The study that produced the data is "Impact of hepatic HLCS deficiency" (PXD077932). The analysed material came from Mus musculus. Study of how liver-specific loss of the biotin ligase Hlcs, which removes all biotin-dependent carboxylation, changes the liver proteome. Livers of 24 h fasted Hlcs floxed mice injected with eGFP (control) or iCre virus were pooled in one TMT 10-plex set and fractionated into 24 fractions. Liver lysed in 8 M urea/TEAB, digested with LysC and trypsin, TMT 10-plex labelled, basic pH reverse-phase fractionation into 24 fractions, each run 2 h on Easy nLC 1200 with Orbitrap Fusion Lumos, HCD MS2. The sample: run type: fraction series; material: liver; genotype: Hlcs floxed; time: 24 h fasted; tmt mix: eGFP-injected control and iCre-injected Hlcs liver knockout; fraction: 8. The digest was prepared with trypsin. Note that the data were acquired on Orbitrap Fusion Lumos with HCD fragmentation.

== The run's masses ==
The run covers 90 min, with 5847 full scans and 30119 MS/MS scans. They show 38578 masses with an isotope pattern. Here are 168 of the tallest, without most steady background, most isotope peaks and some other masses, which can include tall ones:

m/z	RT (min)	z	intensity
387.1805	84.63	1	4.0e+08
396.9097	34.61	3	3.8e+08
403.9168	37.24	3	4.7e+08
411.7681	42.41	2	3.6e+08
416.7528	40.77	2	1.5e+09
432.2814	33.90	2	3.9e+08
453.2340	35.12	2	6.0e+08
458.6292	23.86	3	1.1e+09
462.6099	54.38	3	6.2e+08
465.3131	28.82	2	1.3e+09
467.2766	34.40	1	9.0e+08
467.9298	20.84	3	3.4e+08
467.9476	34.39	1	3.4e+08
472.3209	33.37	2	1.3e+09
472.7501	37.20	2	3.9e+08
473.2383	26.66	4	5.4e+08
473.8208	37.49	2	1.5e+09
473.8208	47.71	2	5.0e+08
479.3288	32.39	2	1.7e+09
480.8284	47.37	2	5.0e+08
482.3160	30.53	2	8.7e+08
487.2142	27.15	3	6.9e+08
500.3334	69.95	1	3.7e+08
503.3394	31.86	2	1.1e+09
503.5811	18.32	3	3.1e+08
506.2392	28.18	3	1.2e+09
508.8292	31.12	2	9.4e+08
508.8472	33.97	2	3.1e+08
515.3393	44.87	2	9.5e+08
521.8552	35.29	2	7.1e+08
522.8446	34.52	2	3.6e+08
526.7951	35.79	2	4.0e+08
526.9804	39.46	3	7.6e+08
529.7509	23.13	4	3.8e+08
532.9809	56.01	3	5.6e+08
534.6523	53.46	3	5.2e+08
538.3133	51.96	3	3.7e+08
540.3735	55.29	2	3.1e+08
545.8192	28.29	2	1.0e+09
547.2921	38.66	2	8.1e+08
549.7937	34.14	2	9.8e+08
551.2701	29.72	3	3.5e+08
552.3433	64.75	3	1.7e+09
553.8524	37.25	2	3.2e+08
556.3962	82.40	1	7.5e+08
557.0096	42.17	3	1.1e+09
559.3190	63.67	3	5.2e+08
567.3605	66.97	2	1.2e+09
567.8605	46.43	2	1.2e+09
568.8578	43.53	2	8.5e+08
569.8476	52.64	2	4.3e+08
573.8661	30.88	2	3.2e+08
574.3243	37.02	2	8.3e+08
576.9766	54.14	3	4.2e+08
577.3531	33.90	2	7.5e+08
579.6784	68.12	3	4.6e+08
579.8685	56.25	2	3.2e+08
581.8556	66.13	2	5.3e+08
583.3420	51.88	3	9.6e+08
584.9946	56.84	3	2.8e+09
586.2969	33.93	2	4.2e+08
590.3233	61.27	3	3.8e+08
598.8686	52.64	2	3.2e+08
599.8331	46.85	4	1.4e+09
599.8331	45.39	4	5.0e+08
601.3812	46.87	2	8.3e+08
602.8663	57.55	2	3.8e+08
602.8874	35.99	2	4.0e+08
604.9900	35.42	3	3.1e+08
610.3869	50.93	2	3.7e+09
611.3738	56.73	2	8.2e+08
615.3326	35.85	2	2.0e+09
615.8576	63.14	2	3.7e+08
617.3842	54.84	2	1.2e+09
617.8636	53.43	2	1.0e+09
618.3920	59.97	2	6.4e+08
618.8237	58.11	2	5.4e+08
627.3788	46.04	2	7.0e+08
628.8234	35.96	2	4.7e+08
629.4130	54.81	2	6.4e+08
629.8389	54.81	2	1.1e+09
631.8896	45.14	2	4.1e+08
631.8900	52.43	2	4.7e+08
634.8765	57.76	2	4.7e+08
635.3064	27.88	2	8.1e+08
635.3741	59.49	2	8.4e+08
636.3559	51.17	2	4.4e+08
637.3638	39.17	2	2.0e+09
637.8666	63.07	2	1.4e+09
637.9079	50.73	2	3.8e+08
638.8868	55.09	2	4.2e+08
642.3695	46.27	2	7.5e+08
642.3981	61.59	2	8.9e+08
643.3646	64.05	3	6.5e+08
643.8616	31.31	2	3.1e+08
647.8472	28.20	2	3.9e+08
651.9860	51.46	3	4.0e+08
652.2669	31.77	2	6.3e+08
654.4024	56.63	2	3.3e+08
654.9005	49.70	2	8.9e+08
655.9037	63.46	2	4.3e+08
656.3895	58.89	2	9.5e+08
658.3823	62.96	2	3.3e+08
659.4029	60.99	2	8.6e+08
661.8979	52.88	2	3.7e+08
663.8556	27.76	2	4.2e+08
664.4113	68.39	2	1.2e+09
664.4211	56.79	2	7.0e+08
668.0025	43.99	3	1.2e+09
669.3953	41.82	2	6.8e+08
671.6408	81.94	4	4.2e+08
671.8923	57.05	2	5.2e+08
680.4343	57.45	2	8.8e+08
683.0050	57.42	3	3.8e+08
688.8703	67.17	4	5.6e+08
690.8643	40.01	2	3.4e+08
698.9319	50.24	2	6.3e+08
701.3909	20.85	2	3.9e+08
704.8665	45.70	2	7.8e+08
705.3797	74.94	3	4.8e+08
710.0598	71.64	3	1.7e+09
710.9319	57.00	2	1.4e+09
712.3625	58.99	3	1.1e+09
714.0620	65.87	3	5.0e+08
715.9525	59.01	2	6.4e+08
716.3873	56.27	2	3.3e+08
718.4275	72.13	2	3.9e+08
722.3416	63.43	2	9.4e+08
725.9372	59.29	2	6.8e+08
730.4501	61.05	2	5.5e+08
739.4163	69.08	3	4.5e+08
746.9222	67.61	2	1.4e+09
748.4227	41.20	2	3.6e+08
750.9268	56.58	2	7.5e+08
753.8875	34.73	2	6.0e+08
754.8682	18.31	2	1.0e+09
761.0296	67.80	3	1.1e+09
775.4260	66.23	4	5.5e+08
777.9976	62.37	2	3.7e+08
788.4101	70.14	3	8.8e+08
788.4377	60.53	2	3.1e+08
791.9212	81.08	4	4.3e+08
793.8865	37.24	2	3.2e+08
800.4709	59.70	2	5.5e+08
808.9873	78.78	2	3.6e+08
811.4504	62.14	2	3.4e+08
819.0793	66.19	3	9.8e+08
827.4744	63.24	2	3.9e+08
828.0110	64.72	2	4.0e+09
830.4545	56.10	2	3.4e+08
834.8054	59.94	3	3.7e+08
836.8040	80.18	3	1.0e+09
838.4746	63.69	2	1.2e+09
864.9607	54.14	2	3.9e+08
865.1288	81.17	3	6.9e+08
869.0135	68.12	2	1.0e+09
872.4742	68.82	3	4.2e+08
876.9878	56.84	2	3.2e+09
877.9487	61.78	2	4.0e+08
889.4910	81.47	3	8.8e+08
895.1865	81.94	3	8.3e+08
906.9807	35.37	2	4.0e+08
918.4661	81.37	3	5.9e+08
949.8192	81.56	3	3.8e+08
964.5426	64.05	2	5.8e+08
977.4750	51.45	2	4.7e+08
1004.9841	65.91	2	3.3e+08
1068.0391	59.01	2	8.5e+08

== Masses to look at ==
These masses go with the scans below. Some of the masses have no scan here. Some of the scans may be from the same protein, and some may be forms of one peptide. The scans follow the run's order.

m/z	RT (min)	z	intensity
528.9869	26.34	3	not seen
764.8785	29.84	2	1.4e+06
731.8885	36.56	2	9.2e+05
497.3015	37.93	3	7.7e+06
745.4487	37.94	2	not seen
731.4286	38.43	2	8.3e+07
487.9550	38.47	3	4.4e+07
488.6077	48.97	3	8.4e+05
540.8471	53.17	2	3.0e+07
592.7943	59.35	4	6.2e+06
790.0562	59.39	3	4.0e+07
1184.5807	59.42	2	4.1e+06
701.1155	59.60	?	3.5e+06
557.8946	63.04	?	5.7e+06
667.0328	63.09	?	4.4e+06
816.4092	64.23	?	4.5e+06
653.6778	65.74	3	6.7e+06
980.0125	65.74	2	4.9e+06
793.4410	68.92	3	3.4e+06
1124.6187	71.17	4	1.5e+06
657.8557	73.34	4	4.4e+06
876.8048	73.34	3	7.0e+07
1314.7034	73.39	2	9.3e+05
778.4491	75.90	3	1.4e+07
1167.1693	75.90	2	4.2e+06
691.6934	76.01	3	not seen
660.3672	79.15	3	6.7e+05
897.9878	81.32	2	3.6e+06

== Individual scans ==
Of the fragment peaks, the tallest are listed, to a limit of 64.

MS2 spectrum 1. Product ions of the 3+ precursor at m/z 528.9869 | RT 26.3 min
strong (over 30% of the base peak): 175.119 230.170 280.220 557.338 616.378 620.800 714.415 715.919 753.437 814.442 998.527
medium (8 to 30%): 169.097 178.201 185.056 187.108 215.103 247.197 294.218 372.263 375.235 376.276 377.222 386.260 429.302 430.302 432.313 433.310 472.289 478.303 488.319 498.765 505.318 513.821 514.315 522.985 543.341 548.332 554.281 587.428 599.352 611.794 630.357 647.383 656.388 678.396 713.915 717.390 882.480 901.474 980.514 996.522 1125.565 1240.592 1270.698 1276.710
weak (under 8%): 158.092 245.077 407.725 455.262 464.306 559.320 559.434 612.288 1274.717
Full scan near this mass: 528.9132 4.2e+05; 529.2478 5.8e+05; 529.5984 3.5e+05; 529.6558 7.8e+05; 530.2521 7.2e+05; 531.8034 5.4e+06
Fragment assignments:
mz,ion
175.119,y1 +R
375.235,y3 +TV
472.289,y4 +P
559.320,y5 +S
630.357,y6 +A
717.390,y7 +S
814.442,y8 +P
407.725,y8^2+
901.474,y9 +S
998.527,y10 +P
587.428,b1 +[TMT6plex]-K[TMT6plex]
294.218,b1^2+
386.260,b3^2+ +PS
478.303,b5^2+ +PS
513.821,b6^2+ +A
557.338,b7^2+ +S
656.388,b9^2+ +PT
158.092,y1-17
455.262,y4-17
980.514,y10-18
548.332,b7-18^2+
647.383,b9-18^2+
559.434,a1
522.985,precursor-18^3+
230.170,cleaved tag
Putative IDs:
1. [TMT6plex]-K[TMT6plex]PSPSASPTVR | very high, 99%
From: MICAL-like protein 1 (Micall1, Q8BGT6)

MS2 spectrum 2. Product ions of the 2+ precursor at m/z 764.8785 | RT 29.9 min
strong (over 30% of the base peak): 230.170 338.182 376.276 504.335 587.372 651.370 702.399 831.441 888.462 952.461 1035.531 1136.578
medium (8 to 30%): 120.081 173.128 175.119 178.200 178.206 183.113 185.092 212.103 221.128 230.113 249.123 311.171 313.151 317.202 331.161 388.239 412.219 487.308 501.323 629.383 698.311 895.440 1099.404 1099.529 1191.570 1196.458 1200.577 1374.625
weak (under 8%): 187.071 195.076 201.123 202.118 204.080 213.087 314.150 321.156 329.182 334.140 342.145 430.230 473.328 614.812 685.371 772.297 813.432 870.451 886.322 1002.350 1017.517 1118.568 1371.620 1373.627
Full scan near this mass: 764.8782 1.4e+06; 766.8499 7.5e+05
Fragment assignments:
mz,ion
175.119,y1 +R
338.182,y2 +Y
698.311,y6
317.202,b1 +[TMT6plex]-S
388.239,b2 +A
501.323,b3 +I
629.383,b4 +Q
831.441,b6 +SD
1191.570,b10
321.156,y2-17
813.432,b6-18
473.328,a3
230.170,cleaved tag
Putative IDs:
1. [TMT6plex]-SAIQSDTSGDYR | very high, 99%
From: Annexin A3 (Anxa3, O35639)

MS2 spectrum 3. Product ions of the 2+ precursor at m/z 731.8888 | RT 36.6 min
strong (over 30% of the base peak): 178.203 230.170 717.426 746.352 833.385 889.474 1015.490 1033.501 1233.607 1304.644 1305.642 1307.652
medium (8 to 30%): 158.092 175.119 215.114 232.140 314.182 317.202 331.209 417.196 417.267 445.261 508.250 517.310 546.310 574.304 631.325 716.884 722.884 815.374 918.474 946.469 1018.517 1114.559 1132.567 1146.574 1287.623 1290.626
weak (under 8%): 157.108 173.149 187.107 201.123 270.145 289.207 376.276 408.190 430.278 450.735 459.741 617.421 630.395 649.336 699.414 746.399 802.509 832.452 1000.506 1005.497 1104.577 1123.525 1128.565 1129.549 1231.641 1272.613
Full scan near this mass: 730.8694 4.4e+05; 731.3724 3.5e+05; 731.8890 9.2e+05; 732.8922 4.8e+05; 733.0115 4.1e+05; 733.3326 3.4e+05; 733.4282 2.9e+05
Fragment assignments:
mz,ion
175.119,y1 +R
232.140,y2 +G
331.209,y3 +V
430.278,y4 +V
517.310,y5 +S
630.395,y6 +I
717.426,y7 +S
832.452,y8 +D
889.474,y9 +G
1018.517,y10 +E
1146.574,y11 +Q
317.202,b1 +[TMT6plex]-S
445.261,b2 +Q
574.304,b3 +E
631.325,b4 +G
746.352,b5 +D
833.385,b6 +S
946.469,b7 +I
1033.501,b8 +S
1132.567,b9 +V
1231.641,b10 +V
157.108,y1-18
158.092,y1-17
215.114,y2-17
314.182,y3-17
699.414,y7-18
1000.506,y10-18
1128.565,y11-18
1129.549,y11-17
815.374,b6-18
1015.490,b8-18
1114.559,b9-18
289.207,a1
417.267,a2
546.310,a3
918.474,a7
1104.577,a9
722.884,precursor-18^2+
187.107,int. SV
201.123,int. SI
230.170,cleaved tag
Putative IDs:
1. [TMT6plex]-SQEGDSISVVGR | very high, 99%
From: Carboxypeptidase D (Cpd, O89001)

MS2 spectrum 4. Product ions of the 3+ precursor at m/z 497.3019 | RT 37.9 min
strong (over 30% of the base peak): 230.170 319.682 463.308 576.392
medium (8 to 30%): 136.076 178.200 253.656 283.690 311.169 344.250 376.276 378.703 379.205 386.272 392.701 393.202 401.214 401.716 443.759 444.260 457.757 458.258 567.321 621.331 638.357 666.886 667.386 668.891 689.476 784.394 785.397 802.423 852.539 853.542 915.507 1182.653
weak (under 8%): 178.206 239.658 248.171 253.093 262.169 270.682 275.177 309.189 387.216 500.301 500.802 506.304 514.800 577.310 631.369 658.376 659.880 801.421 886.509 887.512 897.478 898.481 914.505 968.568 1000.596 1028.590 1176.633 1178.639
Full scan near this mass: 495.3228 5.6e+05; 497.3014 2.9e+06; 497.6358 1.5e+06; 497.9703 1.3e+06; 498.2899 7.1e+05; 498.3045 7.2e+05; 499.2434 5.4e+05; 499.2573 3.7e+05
Fragment assignments:
mz,ion
376.276,y1 +K[TMT6plex]
463.308,y2 +S
576.392,y3 +L
689.476,y4 +L
852.539,y5 +Y
386.272,b1 +[TMT6plex]-R
262.169,b2^2+ +H
638.357,b3 +D
319.682,b3^2+
801.421,b4 +Y
401.214,b4^2+
914.505,b5 +L
457.757,b5^2+
506.304,b2-17
253.656,b2-17^2+
621.331,b3-17
311.169,b3-17^2+
784.394,b4-17
392.701,b4-17^2+
897.478,b5-17
886.509,a5
253.093,int. HD
136.076,immonium Y
230.170,cleaved tag
Putative IDs:
1. [TMT6plex]-RHDYLLSK[TMT6plex] | very high, 99%
From: Tryptophan 2,3-dioxygenase (Tdo2, P48776)

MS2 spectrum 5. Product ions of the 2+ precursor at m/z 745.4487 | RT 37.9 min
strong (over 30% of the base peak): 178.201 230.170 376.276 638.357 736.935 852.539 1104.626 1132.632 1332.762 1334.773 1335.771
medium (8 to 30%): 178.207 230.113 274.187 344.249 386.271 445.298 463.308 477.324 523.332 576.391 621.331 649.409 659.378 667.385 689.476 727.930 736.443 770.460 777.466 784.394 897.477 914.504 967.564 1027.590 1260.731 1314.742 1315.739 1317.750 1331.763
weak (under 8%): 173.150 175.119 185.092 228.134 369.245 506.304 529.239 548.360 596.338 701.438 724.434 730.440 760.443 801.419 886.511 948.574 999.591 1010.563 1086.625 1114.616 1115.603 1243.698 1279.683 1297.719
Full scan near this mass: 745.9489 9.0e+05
The same neutral mass as scan 4, in a different charge state and at about the same time. The peaks in common include scan 4's b3, b4, b5, y1, y2, y3, y4 and y5.
Fragment assignments:
mz,ion
376.276,y1 +K[TMT6plex]
463.308,y2 +S
576.391,y3 +L
689.476,y4 +L
852.539,y5 +Y
967.564,y6 +D
1104.626,y7 +H
386.271,b1 +[TMT6plex]-R
523.332,b2 +H
638.357,b3 +D
801.419,b4 +Y
914.504,b5 +L
1027.590,b6 +L
1114.616,b7 +S
445.298,y2-18
506.304,b2-17
621.331,b3-17
784.394,b4-17
897.477,b5-17
1010.563,b6-17
886.511,a5
999.591,a6
1086.625,a7
736.443,precursor-18^2+
736.935,precursor-17^2+
529.239,int. HDYL
230.170,cleaved tag
Putative IDs:
1. [TMT6plex]-RHDYLLSK[TMT6plex] | very high, 99%
From: Tryptophan 2,3-dioxygenase (Tdo2, P48776)

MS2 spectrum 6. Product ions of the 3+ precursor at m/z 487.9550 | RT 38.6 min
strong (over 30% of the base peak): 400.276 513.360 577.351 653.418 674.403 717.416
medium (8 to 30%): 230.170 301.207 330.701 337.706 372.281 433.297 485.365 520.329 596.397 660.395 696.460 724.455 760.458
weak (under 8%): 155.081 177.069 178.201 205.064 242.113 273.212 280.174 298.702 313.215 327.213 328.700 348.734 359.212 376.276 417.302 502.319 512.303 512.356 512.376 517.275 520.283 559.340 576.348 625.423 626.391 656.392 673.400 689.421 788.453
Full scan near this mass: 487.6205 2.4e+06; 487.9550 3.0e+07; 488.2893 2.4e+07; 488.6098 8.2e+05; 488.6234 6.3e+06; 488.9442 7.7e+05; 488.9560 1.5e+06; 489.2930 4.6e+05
Fragment assignments:
mz,ion
376.276,y1 +K[TMT6plex]
433.297,y2 +G
520.329,y3 +S
577.351,y4 +G
674.403,y5 +P
337.706,y5^2+
301.207,b1 +[TMT6plex]-A
400.276,b2 +V
513.360,b3 +I
660.395,b4 +M[Oxidation]
717.416,b5 +G
788.453,b6 +A
502.319,y3-18
559.340,y4-18
280.174,y4-18^2+
656.392,y5-18
328.700,y5-18^2+
596.397,b4-64
653.418,b5-64
724.455,b6-64
273.212,a1
372.281,a2
485.365,a3
689.421,a5
760.458,a6
155.081,int. PG
177.069,int. M[Oxidation]G-28
205.064,int. M[Oxidation]G
242.113,int. PGS
230.170,cleaved tag
Putative IDs:
1. [TMT6plex]-AVIM[Oxidation]GAPGSGK[TMT6plex] | very high, 99%
From: GTP:AMP phosphotransferase AK3, mitochondrial (Ak3, Q9WTP7)

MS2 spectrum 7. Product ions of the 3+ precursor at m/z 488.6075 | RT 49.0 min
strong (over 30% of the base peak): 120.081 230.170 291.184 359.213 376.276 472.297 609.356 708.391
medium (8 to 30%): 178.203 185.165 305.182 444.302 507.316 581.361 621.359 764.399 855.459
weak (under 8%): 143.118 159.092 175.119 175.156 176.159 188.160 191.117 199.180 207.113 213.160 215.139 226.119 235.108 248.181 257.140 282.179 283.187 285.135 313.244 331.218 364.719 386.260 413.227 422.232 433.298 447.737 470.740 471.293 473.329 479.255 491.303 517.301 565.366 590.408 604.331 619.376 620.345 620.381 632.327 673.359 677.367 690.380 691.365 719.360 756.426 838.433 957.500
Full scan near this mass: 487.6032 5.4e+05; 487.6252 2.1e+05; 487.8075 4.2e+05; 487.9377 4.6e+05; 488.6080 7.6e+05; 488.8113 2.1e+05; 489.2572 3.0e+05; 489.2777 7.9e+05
Fragment assignments:
mz,ion
376.276,y1 +K[TMT6plex]
507.316,y2 +M
621.359,y3 +N
708.391,y4 +S
855.459,y5 +F
359.213,b1 +[TMT6plex]-E
472.297,b2 +L
609.356,b3 +H
305.182,b3^2+
756.426,b4 +F
422.232,b5^2+ +S
957.500,b6 +N
479.255,b6^2+
604.331,y3-17
690.380,y4-18
691.365,y4-17
838.433,y5-17
413.227,b5-18^2+
470.740,b6-17^2+
331.218,a1
444.302,a2
581.361,a3
207.113,int. FS-28
235.108,int. FS
257.140,int. HF-28
285.135,int. HF
120.081,immonium F
230.170,cleaved tag
Putative IDs:
1. [TMT6plex]-ELHFSNMK[TMT6plex] | very high, 99%
From: Pleckstrin homology-like domain family A member 1 (Phlda1, Q62392)

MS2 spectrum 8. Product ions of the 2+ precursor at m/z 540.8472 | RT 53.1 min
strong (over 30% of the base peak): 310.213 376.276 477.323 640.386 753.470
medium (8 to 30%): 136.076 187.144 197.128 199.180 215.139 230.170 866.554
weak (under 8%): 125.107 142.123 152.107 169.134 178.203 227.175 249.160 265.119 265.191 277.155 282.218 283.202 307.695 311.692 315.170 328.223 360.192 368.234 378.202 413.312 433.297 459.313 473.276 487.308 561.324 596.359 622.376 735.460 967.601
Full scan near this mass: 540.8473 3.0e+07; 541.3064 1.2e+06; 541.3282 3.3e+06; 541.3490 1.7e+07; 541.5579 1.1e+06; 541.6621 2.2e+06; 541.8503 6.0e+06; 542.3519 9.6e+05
Fragment assignments:
mz,ion
376.276,y1 +K[TMT6plex]
477.323,y2 +T
640.386,y3 +Y
753.470,y4 +L
866.554,y5 +I
967.601,y6 +T
215.139,b2 +LT
328.223,b3 +I
459.313,y2-18
622.376,y3-18
735.460,y4-18
368.234,y4-18^2+
197.128,b2-18
310.213,b3-18
187.144,a2
199.180,int. IL-28
227.175,int. IL
249.160,int. LY-28
265.119,int. YT
277.155,int. LY
360.192,int. LYT-18
378.202,int. LYT
136.076,immonium Y
230.170,cleaved tag
Putative IDs:
1. LTILYTK[TMT6plex] | very high, 99%
From: NADH dehydrogenase [ubiquinone] 1 alpha subcomplex subunit 5 (Ndufa5, Q9CPP6)

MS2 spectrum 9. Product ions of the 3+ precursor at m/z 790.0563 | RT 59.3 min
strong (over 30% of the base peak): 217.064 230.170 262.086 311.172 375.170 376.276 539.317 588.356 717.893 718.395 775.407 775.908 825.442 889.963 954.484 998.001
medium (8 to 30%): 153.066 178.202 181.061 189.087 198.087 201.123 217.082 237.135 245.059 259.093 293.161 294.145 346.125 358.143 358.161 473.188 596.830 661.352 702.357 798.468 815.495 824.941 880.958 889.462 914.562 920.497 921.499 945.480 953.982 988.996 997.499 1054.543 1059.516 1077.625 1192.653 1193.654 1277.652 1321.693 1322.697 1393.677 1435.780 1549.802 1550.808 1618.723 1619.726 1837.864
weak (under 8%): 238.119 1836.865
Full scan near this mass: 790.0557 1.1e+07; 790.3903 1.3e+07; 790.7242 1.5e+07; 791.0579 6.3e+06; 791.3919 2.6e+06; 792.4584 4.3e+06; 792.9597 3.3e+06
Fragment assignments:
mz,ion
376.276,y1 +K[TMT6plex]
588.356,y3 +PD
815.495,y5 +AR
914.562,y6 +V
1077.625,y7 +Y
539.317,y7^2+
1192.653,y8 +D
596.830,y8^2+
1321.693,y9 +E
661.352,y9^2+
717.893,y10^2+ +L
1549.802,y11 +D
775.407,y11^2+
824.941,y12^2+ +V
889.462,y13^2+ +E
953.982,y14^2+ +E
997.499,y15^2+ +S
262.086,b2 +M[Oxidation]N
375.170,b3 +L
798.468,y5-17
988.996,y15-17^2+
198.087,b2-64
245.059,b2-17
311.172,b3-64
358.143,b3-17
189.087,int. SE-28
201.123,int. LS
217.082,int. SE
259.093,int. EE
346.125,int. SEE
358.161,int. EEV
473.188,int. EEVD
230.170,cleaved tag
718.395,y10^2+ isotope
775.908,y11^2+ isotope
1193.654,y8 isotope
1322.697,y9 isotope
1550.808,y11 isotope
Putative IDs:
1. M[Oxidation]NLSEEVDLEDYVARPDK[TMT6plex] | very high, 99%
From: 26S proteasome regulatory subunit 6B (Psmc4, P54775)

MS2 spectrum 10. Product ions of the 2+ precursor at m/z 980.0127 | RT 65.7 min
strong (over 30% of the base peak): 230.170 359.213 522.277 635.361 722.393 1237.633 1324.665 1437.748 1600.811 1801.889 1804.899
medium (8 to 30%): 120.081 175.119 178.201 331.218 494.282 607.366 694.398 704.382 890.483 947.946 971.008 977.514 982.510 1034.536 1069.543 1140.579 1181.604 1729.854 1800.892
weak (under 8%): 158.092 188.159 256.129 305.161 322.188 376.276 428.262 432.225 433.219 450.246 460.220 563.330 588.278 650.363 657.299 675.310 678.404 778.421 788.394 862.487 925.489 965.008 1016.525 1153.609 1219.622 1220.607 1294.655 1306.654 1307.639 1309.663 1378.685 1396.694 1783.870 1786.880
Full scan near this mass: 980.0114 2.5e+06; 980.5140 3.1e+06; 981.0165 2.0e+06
Fragment assignments:
mz,ion
175.119,y1 +R
322.188,y2 +F
450.246,y3 +Q
563.330,y4 +L
650.363,y5 +S
778.421,y6 +Q
925.489,y7 +F
982.510,y8 +G
1069.543,y9 +S
1140.579,y10 +A
1237.633,y11 +P
1324.665,y12 +S
1437.748,y13 +L
1600.811,y14 +Y
359.213,b1 +[TMT6plex]-E
522.277,b2 +Y
635.361,b3 +L
722.393,b4 +S
890.483,b6 +PA
977.514,b7 +S
1034.536,b8 +G
1181.604,b9 +F
1309.663,b10 +Q
1396.694,b11 +S
158.092,y1-17
305.161,y2-17
433.219,y3-17
1219.622,y11-18
1220.607,y11-17
1306.654,y12-18
1307.639,y12-17
704.382,b4-18
1016.525,b8-18
1378.685,b11-18
331.218,a1
494.282,a2
607.366,a3
694.398,a4
862.487,a6
1153.609,a9
971.008,precursor-18^2+
256.129,int. SPA
460.220,int. PASGF
588.278,int. PASGFQ
120.081,immonium F
230.170,cleaved tag
Putative IDs:
1. [TMT6plex]-EYLSPASGFQSLQFR | very high, 99%
From: Tryptophan 2,3-dioxygenase (Tdo2, P48776)

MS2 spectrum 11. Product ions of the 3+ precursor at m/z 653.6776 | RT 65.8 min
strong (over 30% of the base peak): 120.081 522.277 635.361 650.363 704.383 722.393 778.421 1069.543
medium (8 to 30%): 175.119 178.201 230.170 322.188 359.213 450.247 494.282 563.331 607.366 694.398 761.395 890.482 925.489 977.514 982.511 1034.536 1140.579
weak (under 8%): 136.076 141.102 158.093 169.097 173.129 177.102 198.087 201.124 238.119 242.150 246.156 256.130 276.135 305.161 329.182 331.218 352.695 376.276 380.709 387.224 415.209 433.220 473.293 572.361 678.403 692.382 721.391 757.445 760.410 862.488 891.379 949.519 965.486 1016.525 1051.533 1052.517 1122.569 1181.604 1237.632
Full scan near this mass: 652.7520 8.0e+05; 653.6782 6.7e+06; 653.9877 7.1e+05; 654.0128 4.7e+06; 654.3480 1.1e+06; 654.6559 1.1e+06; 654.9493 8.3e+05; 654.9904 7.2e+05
Same neutral mass as scan 10, at another charge and at about the same time. Recurring here: scan 10's y4, y5, y6, y7, y8, y9, y10 and y11.
Fragment assignments:
mz,ion
175.119,y1 +R
322.188,y2 +F
450.247,y3 +Q
563.331,y4 +L
650.363,y5 +S
778.421,y6 +Q
925.489,y7 +F
982.511,y8 +G
1069.543,y9 +S
1140.579,y10 +A
1237.632,y11 +P
359.213,b1 +[TMT6plex]-E
522.277,b2 +Y
635.361,b3 +L
722.393,b4 +S
890.482,b6 +PA
977.514,b7 +S
1034.536,b8 +G
1181.604,b9 +F
158.093,y1-17
305.161,y2-17
433.220,y3-17
760.410,y6-18
761.395,y6-17
380.709,y6-18^2+
965.486,y8-17
1051.533,y9-18
1052.517,y9-17
1122.569,y10-18
704.383,b4-18
1016.525,b8-18
331.218,a1
494.282,a2
607.366,a3
694.398,a4
862.488,a6
949.519,a7
141.102,int. PA-28
169.097,int. PA
173.129,int. LS-28
201.124,int. LS
238.119,int. SPA-18
242.150,int. LQ
256.130,int. SPA
276.135,int. FQ
329.182,int. QSL
120.081,immonium F
136.076,immonium Y
230.170,cleaved tag
Putative IDs:
1. [TMT6plex]-EYLSPASGFQSLQFR | very high, 99%
From: Tryptophan 2,3-dioxygenase (Tdo2, P48776)

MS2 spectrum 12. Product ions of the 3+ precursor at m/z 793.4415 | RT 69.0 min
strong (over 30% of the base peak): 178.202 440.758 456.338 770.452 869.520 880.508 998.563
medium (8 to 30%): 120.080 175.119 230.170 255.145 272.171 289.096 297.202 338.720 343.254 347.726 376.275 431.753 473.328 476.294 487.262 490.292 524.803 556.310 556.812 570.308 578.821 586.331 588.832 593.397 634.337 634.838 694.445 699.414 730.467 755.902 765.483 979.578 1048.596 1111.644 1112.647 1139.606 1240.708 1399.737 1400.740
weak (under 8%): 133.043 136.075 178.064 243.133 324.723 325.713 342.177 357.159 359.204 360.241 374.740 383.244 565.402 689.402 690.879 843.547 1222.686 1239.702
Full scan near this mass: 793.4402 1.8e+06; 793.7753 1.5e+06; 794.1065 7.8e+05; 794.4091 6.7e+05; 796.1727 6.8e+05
Fragment assignments:
mz,ion
175.119,y1 +R
272.171,y2 +P
359.204,y3 +S
487.262,y5 +GA
586.331,y6 +V
699.414,y7 +L
770.452,y8 +A
869.520,y9 +V
998.563,y10 +E
1111.644,y11 +L
1239.702,y12 +Q
1399.737,y13 +C[Carbamidomethyl]
343.254,b1 +[TMT6plex]-L
456.338,b2 +L
593.397,b3 +H
297.202,b3^2+
694.445,b4 +T
347.726,b4^2+
765.483,b5 +A
383.244,b5^2+
880.508,b6 +D
440.758,b6^2+
979.578,b7 +V
490.292,b7^2+
1139.606,b8 +C[Carbamidomethyl]
570.308,b8^2+
634.337,b9^2+ +Q
690.879,b10^2+ +L
255.145,y2-17
342.177,y3-17
1222.686,y12-17
338.720,b4-18^2+
431.753,b6-18^2+
565.402,a3
243.133,int. LE
289.096,int. C[Carbamidomethyl]Q
133.043,immonium C(cam)
230.170,cleaved tag
634.838,b9^2+ isotope
1112.647,y11 isotope
1400.740,y13 isotope
Putative IDs:
1. [TMT6plex]-LLHTADVC[Carbamidomethyl]QLEVALVGASPR | very high, 99%
From: Glycosylated lysosomal membrane protein (Glmp, Q9JHJ3)

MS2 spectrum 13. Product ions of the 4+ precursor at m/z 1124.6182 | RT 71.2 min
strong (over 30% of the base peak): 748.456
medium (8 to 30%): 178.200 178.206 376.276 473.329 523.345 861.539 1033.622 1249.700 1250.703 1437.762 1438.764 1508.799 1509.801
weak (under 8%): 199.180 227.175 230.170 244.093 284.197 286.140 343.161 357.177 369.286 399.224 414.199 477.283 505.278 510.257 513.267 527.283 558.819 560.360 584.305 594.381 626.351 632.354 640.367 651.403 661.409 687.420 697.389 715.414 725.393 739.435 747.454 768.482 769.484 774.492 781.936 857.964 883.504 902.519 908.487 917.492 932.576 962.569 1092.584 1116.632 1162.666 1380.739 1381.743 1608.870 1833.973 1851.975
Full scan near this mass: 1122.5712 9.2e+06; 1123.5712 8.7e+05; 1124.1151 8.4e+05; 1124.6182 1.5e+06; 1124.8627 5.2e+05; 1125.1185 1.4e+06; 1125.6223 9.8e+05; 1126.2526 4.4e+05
Fragment assignments:
mz,ion
376.276,y1 +K[TMT6plex]
473.329,y2 +P
560.360,y3 +S
661.409,y4 +T
774.492,y5 +I
962.569,y7 +ST
1116.632,b6
558.819,b6^2+
632.354,b7^2+ +F
725.393,b8^2+ +W
781.936,b9^2+ +L
1851.975,b12 +STT
1833.973,b12-18
917.492,b12-18^2+
230.170,cleaved tag
Putative IDs:
1. [TMT6plex]-K[TMT6plex]GEDLDFWLSTTPPPAAAPIPAPSTEELAASTITSPK[TMT6plex] with an M+1 precursor | high, 90%
From: AP-3 complex subunit delta-1 (Ap3d1, O54774)

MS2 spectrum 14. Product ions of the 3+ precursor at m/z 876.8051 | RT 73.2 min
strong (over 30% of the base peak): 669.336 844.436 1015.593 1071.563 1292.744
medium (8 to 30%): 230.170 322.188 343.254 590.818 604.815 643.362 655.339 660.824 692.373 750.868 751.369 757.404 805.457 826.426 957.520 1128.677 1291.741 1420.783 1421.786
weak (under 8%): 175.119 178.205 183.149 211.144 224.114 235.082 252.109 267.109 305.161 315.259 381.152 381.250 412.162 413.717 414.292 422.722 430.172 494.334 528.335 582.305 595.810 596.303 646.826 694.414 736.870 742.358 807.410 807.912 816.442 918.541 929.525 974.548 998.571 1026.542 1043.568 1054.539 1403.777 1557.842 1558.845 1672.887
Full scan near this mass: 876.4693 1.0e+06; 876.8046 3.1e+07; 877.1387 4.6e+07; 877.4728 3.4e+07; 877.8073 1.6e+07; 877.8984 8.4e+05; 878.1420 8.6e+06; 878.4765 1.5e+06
Fragment assignments:
mz,ion
175.119,y1 +R
322.188,y2 +F
692.373,y6
805.457,y7 +L
918.541,y8 +I
1015.593,y9 +P
1128.677,y10 +L
1291.741,y11 +Y
1420.783,y12 +E
1557.842,y13 +H
343.254,b1 +[TMT6plex]-I
414.292,b2 +A
528.335,b3 +N
643.362,b4 +D
757.404,b5 +N
844.436,b6 +S
957.520,b7 +L
1071.563,b8 +N
604.815,b9^2+ +H
669.336,b10^2+ +E
750.868,b11^2+ +Y
807.410,b12^2+ +L
305.161,y2-17
998.571,y9-17
826.426,b6-18
1054.539,b8-17
595.810,b9-18^2+
596.303,b9-17^2+
660.824,b10-17^2+
742.358,b11-17^2+
315.259,a1
816.442,a6
929.525,a7
1043.568,a8
183.149,int. LP-28
211.144,int. LP
224.114,int. NH-28
252.109,int. NH
267.109,int. HE
381.152,int. NHE
381.250,int. PILG
412.162,int. HEY-18
430.172,int. HEY
494.334,int. PILGL
230.170,cleaved tag
751.369,b11^2+ isotope
807.912,b12^2+ isotope
1292.744,y11 isotope
1421.786,y12 isotope
1558.845,y13 isotope
Putative IDs:
1. [TMT6plex]-IANDNSLNHEYLPILGLAEFR | very high, 99%
From: Aspartate aminotransferase, cytoplasmic (Got1, P05201)

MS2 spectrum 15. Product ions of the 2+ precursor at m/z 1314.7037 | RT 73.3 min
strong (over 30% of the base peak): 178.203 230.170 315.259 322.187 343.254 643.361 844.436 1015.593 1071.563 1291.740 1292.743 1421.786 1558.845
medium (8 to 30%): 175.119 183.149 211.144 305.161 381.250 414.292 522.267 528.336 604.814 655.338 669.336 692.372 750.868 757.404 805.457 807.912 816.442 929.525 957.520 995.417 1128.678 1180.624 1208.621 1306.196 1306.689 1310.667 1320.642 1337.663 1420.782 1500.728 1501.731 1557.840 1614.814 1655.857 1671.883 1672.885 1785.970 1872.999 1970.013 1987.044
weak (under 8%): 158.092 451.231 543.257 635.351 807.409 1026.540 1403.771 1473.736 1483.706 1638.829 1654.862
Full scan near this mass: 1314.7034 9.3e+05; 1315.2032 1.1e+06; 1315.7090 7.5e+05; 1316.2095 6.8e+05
The same neutral mass as scan 14, in a different charge state and at about the same time. Recurring here: that scan's y2, y6, y7, y9, y10, y11, y12 and y13.
Fragment assignments:
mz,ion
175.119,y1 +R
322.187,y2 +F
451.231,y3 +E
522.267,y4 +A
635.351,y5 +L
692.372,y6 +G
805.457,y7 +L
1015.593,y9 +PI
1128.678,y10 +L
1291.740,y11 +Y
1420.782,y12 +E
1557.840,y13 +H
1671.883,y14 +N
343.254,b1 +[TMT6plex]-I
414.292,b2 +A
528.336,b3 +N
643.361,b4 +D
757.404,b5 +N
844.436,b6 +S
957.520,b7 +L
1071.563,b8 +N
1208.621,b9 +H
1337.663,b10 +E
669.336,b10^2+
1500.728,b11 +Y
750.868,b11^2+
807.409,b12^2+ +L
158.092,y1-17
305.161,y2-17
1654.862,y14-17
1320.642,b10-17
1483.706,b11-17
315.259,a1
816.442,a6
929.525,a7
1180.624,a9
1306.196,precursor-17^2+
183.149,int. LP-28
211.144,int. LP
381.250,int. PILG
543.257,int. HEYL
230.170,cleaved tag
1292.743,y11 isotope
1306.689,precursor-17^2+ isotope
1421.786,y12 isotope
1501.731,b11 isotope
1655.857,y14-17 isotope
1672.885,y14 isotope
Putative IDs:
1. [TMT6plex]-IANDNSLNHEYLPILGLAEFR | very high, 99%
From: Aspartate aminotransferase, cytoplasmic (Got1, P05201)

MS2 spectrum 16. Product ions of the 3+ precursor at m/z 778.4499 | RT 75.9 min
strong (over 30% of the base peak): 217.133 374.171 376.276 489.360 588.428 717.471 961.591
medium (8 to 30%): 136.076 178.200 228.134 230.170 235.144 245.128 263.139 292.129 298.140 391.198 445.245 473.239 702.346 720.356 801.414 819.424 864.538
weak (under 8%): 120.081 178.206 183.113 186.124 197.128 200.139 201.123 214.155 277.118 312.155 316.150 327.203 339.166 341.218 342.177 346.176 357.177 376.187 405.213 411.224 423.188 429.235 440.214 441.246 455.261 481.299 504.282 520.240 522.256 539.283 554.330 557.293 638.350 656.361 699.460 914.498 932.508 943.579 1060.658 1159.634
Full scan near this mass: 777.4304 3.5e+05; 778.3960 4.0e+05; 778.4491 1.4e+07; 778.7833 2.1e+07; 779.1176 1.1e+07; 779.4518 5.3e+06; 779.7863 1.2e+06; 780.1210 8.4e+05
Fragment assignments:
mz,ion
376.276,y1 +K[TMT6plex]
489.360,y2 +I
588.428,y3 +V
717.471,y4 +E
864.538,y5 +F
961.591,y6 +P
481.299,y6^2+
1060.658,y7 +V
263.139,b2 +VY
391.198,b3 +Q
504.282,b4 +I
720.356,b6 +DT
819.424,b7 +V
932.508,b8 +I
1159.634,b10 +NL
699.460,y4-18
943.579,y6-18
245.128,b2-18
374.171,b3-17
702.346,b6-18
801.414,b7-18
914.498,b8-18
235.144,a2
183.113,int. TV-18
197.128,int. VP
200.139,int. IN-28
201.123,int. TV
228.134,int. IN
277.118,int. FE
292.129,int. YQ
298.140,int. DTV-18
316.150,int. DTV
327.203,int. VIN
341.218,int. INL
342.177,int. NLN
357.177,int. QID
376.187,int. FEV
405.213,int. YQI
429.235,int. IDTV
441.246,int. NLNV
455.261,int. INLN
473.239,int. VPFE
520.240,int. YQID
120.081,immonium F
136.076,immonium Y
230.170,cleaved tag
Putative IDs:
1. VYQIDTVINLNVPFEVIK[TMT6plex] | very high, 99%
From: GTP:AMP phosphotransferase AK3, mitochondrial (Ak3, Q9WTP7)

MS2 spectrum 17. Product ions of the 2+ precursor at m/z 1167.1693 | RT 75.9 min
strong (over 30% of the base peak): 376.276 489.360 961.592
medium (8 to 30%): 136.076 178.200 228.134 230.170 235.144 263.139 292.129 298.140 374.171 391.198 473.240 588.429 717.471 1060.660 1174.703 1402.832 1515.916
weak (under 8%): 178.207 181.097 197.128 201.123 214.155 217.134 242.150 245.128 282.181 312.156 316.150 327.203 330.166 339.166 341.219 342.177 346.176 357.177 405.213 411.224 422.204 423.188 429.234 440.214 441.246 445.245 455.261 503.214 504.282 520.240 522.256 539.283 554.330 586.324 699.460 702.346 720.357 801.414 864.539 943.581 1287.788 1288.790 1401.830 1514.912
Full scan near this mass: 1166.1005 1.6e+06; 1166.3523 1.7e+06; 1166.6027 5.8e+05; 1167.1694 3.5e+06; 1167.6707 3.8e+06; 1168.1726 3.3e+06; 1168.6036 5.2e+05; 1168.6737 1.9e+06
Same neutral mass as scan 16, in a different charge state and at about the same time. Shared peaks include scan 16's b6, y1, y2, y3, y4, y5, y6 and y7.
Fragment assignments:
mz,ion
376.276,y1 +K[TMT6plex]
489.360,y2 +I
588.429,y3 +V
717.471,y4 +E
864.539,y5 +F
961.592,y6 +P
1060.660,y7 +V
1174.703,y8 +N
1287.788,y9 +L
1401.830,y10 +N
1514.912,y11 +I
263.139,b2 +VY
391.198,b3 +Q
504.282,b4 +I
720.357,b6 +DT
699.460,y4-18
943.581,y6-18
245.128,b2-18
374.171,b3-17
702.346,b6-18
801.414,b7-18
235.144,a2
197.128,int. VP
201.123,int. TV
214.155,int. QI-28
228.134,int. IN
242.150,int. QI
292.129,int. YQ
298.140,int. DTV-18
312.156,int. IDT-18
316.150,int. DTV
327.203,int. VIN
330.166,int. IDT
341.219,int. INL
342.177,int. NLN
357.177,int. QID
405.213,int. YQI
429.234,int. IDTV
441.246,int. NLNV
455.261,int. INLN
473.240,int. VPFE
520.240,int. YQID
586.324,int. PFEVI
136.076,immonium Y
230.170,cleaved tag
1288.790,y9 isotope
Putative IDs:
1. VYQIDTVINLNVPFEVIK[TMT6plex] | very high, 99%
From: GTP:AMP phosphotransferase AK3, mitochondrial (Ak3, Q9WTP7)

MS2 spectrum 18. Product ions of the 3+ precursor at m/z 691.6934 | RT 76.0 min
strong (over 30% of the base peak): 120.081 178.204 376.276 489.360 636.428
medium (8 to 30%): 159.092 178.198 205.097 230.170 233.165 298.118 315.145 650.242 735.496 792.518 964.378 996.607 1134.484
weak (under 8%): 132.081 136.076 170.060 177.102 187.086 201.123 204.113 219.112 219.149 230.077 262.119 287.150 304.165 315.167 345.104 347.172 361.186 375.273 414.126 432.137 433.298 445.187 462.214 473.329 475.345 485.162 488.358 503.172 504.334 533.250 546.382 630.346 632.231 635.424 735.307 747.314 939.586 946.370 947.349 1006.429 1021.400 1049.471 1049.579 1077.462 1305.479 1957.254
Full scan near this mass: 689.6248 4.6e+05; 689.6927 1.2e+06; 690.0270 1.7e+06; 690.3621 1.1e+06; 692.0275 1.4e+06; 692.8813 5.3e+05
Fragment assignments:
mz,ion
376.276,y1 +K[TMT6plex]
489.360,y2 +L
636.428,y3 +F
735.496,y4 +V
792.518,y5 +G
939.586,y6 +F
996.607,y7 +G
315.145,b2 +WQ
462.214,b3 +F
533.250,b4 +A
735.307,b6 +SD
964.378,b9 +GGD
1077.462,b10 +I
1134.484,b11 +G
298.118,b2-17
445.187,b3-17
946.370,b9-18
947.349,b9-17
287.150,a2
1049.471,a10
177.102,int. GF-28
205.097,int. GF
219.112,int. FA
230.077,int. DGG
262.119,int. GFG
304.165,int. FGV
345.104,int. DGGD
347.172,int. QFA
361.186,int. GFGV
120.081,immonium F
159.092,immonium W
230.170,cleaved tag
Putative IDs:
1. WQFASDGGDIGFGVFLK[TMT6plex] | very high, 99%
From: SEC14-like protein 4 (Sec14l4, Q8R0F9)

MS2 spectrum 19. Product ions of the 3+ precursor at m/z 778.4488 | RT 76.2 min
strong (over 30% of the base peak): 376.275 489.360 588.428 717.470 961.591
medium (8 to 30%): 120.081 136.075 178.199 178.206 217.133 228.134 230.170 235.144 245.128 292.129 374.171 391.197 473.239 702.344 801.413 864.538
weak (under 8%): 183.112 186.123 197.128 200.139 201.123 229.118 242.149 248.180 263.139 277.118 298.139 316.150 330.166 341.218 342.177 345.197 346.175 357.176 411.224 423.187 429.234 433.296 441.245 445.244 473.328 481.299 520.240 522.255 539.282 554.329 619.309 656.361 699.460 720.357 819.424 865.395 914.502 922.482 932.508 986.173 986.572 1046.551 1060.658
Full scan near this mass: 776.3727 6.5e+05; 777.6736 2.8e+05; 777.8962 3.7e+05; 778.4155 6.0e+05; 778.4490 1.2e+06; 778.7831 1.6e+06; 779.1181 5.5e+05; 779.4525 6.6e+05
Same neutral mass as scan 17, in a different charge state and at about the same time. The peaks in common include that scan's b6, y1, y2, y3, y4, y5, y6 and y7.
Fragment assignments:
mz,ion
376.275,y1 +K[TMT6plex]
489.360,y2 +I
588.428,y3 +V
717.470,y4 +E
864.538,y5 +F
961.591,y6 +P
481.299,y6^2+
1060.658,y7 +V
263.139,b2 +VY
391.197,b3 +Q
619.309,b5 +ID
720.357,b6 +T
819.424,b7 +V
932.508,b8 +I
1046.551,b9 +N
699.460,y4-18
245.128,b2-18
374.171,b3-17
702.344,b6-18
801.413,b7-18
914.502,b8-18
235.144,a2
183.112,int. TV-18
197.128,int. VP
200.139,int. IN-28
201.123,int. TV
228.134,int. IN
229.118,int. ID
242.149,int. QI
277.118,int. FE
292.129,int. YQ
298.139,int. DTV-18
316.150,int. DTV
330.166,int. IDT
341.218,int. INL
342.177,int. NLN
357.176,int. QID
429.234,int. IDTV
441.245,int. NLNV
473.239,int. VPFE
520.240,int. YQID
120.081,immonium F
136.075,immonium Y
230.170,cleaved tag
Putative IDs:
1. VYQIDTVINLNVPFEVIK[TMT6plex] | very high, 99%
From: GTP:AMP phosphotransferase AK3, mitochondrial (Ak3, Q9WTP7)

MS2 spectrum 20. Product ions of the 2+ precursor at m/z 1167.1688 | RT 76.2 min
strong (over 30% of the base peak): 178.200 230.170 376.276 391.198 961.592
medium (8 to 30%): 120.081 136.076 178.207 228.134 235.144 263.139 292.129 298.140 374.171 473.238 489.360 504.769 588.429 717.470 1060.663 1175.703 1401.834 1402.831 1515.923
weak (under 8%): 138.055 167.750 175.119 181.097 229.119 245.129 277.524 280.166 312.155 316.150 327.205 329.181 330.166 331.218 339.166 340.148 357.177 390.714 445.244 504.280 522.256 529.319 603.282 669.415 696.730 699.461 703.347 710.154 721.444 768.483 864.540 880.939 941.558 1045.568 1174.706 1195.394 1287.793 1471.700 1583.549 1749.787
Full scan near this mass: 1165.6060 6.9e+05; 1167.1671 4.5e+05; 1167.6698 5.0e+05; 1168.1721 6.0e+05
Same precursor as scan 17 and at about the same time. Shared peaks include scan 17's y3, y4, y5, y6, y7, y8, y9 and y10.
Fragment assignments:
mz,ion
376.276,y1 +K[TMT6plex]
489.360,y2 +I
588.429,y3 +V
717.470,y4 +E
864.540,y5 +F
961.592,y6 +P
1060.663,y7 +V
1174.706,y8 +N
1287.793,y9 +L
1401.834,y10 +N
263.139,b2 +VY
391.198,b3 +Q
504.280,b4 +I
699.461,y4-18
245.129,b2-18
374.171,b3-17
235.144,a2
228.134,int. IN
229.119,int. ID
292.129,int. YQ
298.140,int. DTV-18
312.155,int. IDT-18
316.150,int. DTV
327.205,int. VIN
330.166,int. IDT
357.177,int. QID
473.238,int. VPFE
120.081,immonium F
136.076,immonium Y
230.170,cleaved tag
1175.703,y8 isotope
1402.831,y10 isotope
Putative IDs:
1. VYQIDTVINLNVPFEVIK[TMT6plex] | very high, 99%
From: GTP:AMP phosphotransferase AK3, mitochondrial (Ak3, Q9WTP7)

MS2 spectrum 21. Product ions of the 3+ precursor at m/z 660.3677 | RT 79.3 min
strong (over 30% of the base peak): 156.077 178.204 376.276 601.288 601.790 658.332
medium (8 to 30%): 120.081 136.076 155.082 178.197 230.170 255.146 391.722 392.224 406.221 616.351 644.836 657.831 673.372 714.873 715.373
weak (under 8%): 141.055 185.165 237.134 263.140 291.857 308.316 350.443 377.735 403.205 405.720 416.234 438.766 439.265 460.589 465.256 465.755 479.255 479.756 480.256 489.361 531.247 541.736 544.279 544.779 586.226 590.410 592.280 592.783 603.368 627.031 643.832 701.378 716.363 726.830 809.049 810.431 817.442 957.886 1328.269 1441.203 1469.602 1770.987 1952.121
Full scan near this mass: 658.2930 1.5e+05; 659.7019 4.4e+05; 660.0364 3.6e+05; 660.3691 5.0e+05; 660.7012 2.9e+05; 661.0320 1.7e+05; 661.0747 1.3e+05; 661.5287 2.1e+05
Fragment assignments:
mz,ion
156.077,y1 +H
255.146,y2 +V
439.265,y4 +AI
416.234,b2 +[TMT6plex]-GE
616.351,b4 +LS
673.372,b5 +G
810.431,b6 +H
405.720,b6^2+
479.255,b7^2+ +F
601.288,b9^2+ +ED
657.831,b10^2+ +L
237.134,y2-18
592.280,b9-18^2+
120.081,immonium F
230.170,cleaved tag
479.756,b7^2+ isotope
480.256,b7^2+ 2nd isotope
592.783,b9-18^2+ isotope
Putative IDs:
1. [TMT6plex]-GELSGHFEDLLLAIVH | very high, 99%
From: Annexin A3 (Anxa3, O35639)

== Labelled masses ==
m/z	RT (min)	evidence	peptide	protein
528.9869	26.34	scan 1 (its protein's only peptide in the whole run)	[TMT6plex]-K[TMT6plex]PSPSASPTVR	Micall1 (rests on one peptide)
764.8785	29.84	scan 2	[TMT6plex]-SAIQSDTSGDYR	Anxa3
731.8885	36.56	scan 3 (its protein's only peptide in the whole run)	[TMT6plex]-SQEGDSISVVGR	Cpd (rests on one peptide)
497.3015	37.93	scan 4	[TMT6plex]-RHDYLLSK[TMT6plex]	Tdo2
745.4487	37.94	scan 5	[TMT6plex]-RHDYLLSK[TMT6plex]	Tdo2
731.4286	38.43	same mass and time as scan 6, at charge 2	[TMT6plex]-AVIM[Oxidation]GAPGSGK[TMT6plex]	Ak3
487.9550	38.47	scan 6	[TMT6plex]-AVIM[Oxidation]GAPGSGK[TMT6plex]	Ak3
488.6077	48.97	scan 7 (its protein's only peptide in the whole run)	[TMT6plex]-ELHFSNMK[TMT6plex]	Phlda1 (rests on one peptide)
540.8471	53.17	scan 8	LTILYTK[TMT6plex]	Ndufa5
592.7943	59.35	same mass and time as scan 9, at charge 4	M[Oxidation]NLSEEVDLEDYVARPDK[TMT6plex]	Psmc4
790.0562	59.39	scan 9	M[Oxidation]NLSEEVDLEDYVARPDK[TMT6plex]	Psmc4
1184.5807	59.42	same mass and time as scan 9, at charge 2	M[Oxidation]NLSEEVDLEDYVARPDK[TMT6plex]	Psmc4
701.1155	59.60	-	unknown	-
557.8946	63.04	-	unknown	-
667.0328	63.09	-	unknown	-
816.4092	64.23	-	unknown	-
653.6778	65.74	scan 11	[TMT6plex]-EYLSPASGFQSLQFR	Tdo2
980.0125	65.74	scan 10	[TMT6plex]-EYLSPASGFQSLQFR	Tdo2
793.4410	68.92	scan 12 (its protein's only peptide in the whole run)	[TMT6plex]-LLHTADVC[Carbamidomethyl]QLEVALVGASPR	Glmp (rests on one peptide)
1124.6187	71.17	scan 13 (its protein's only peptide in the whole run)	[TMT6plex]-K[TMT6plex]GEDLDFWLSTTPPPAAAPIPAPSTEELAASTITSPK[TMT6plex] with an M+1 precursor	Ap3d1 (rests on one peptide)
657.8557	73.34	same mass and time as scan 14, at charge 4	[TMT6plex]-IANDNSLNHEYLPILGLAEFR	Got1
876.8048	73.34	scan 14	[TMT6plex]-IANDNSLNHEYLPILGLAEFR	Got1
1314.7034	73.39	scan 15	[TMT6plex]-IANDNSLNHEYLPILGLAEFR	Got1
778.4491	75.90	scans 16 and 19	VYQIDTVINLNVPFEVIK[TMT6plex]	Ak3
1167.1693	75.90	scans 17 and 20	VYQIDTVINLNVPFEVIK[TMT6plex]	Ak3
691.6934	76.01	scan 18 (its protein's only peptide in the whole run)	WQFASDGGDIGFGVFLK[TMT6plex]	Sec14l4 (rests on one peptide)
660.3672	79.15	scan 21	[TMT6plex]-GELSGHFEDLLLAIVH	Anxa3
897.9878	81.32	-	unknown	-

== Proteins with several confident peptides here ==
- Scans 2 and 21: 2 peptides of Annexin A3 (Anxa3, O35639). These scans cover residues 230-245 and 301-312 of its 323 residues.
- Scans 4, 5, 10 and 11: 2 peptides of Tryptophan 2,3-dioxygenase (Tdo2, P48776). These scans cover residues 145-159 and 272-279 of its 406 residues.
- Scans 6, 16, 17, 19 and 20: 2 peptides of GTP:AMP phosphotransferase AK3, mitochondrial (Ak3, Q9WTP7). These scans cover residues 10-20 and 105-122 of its 227 residues.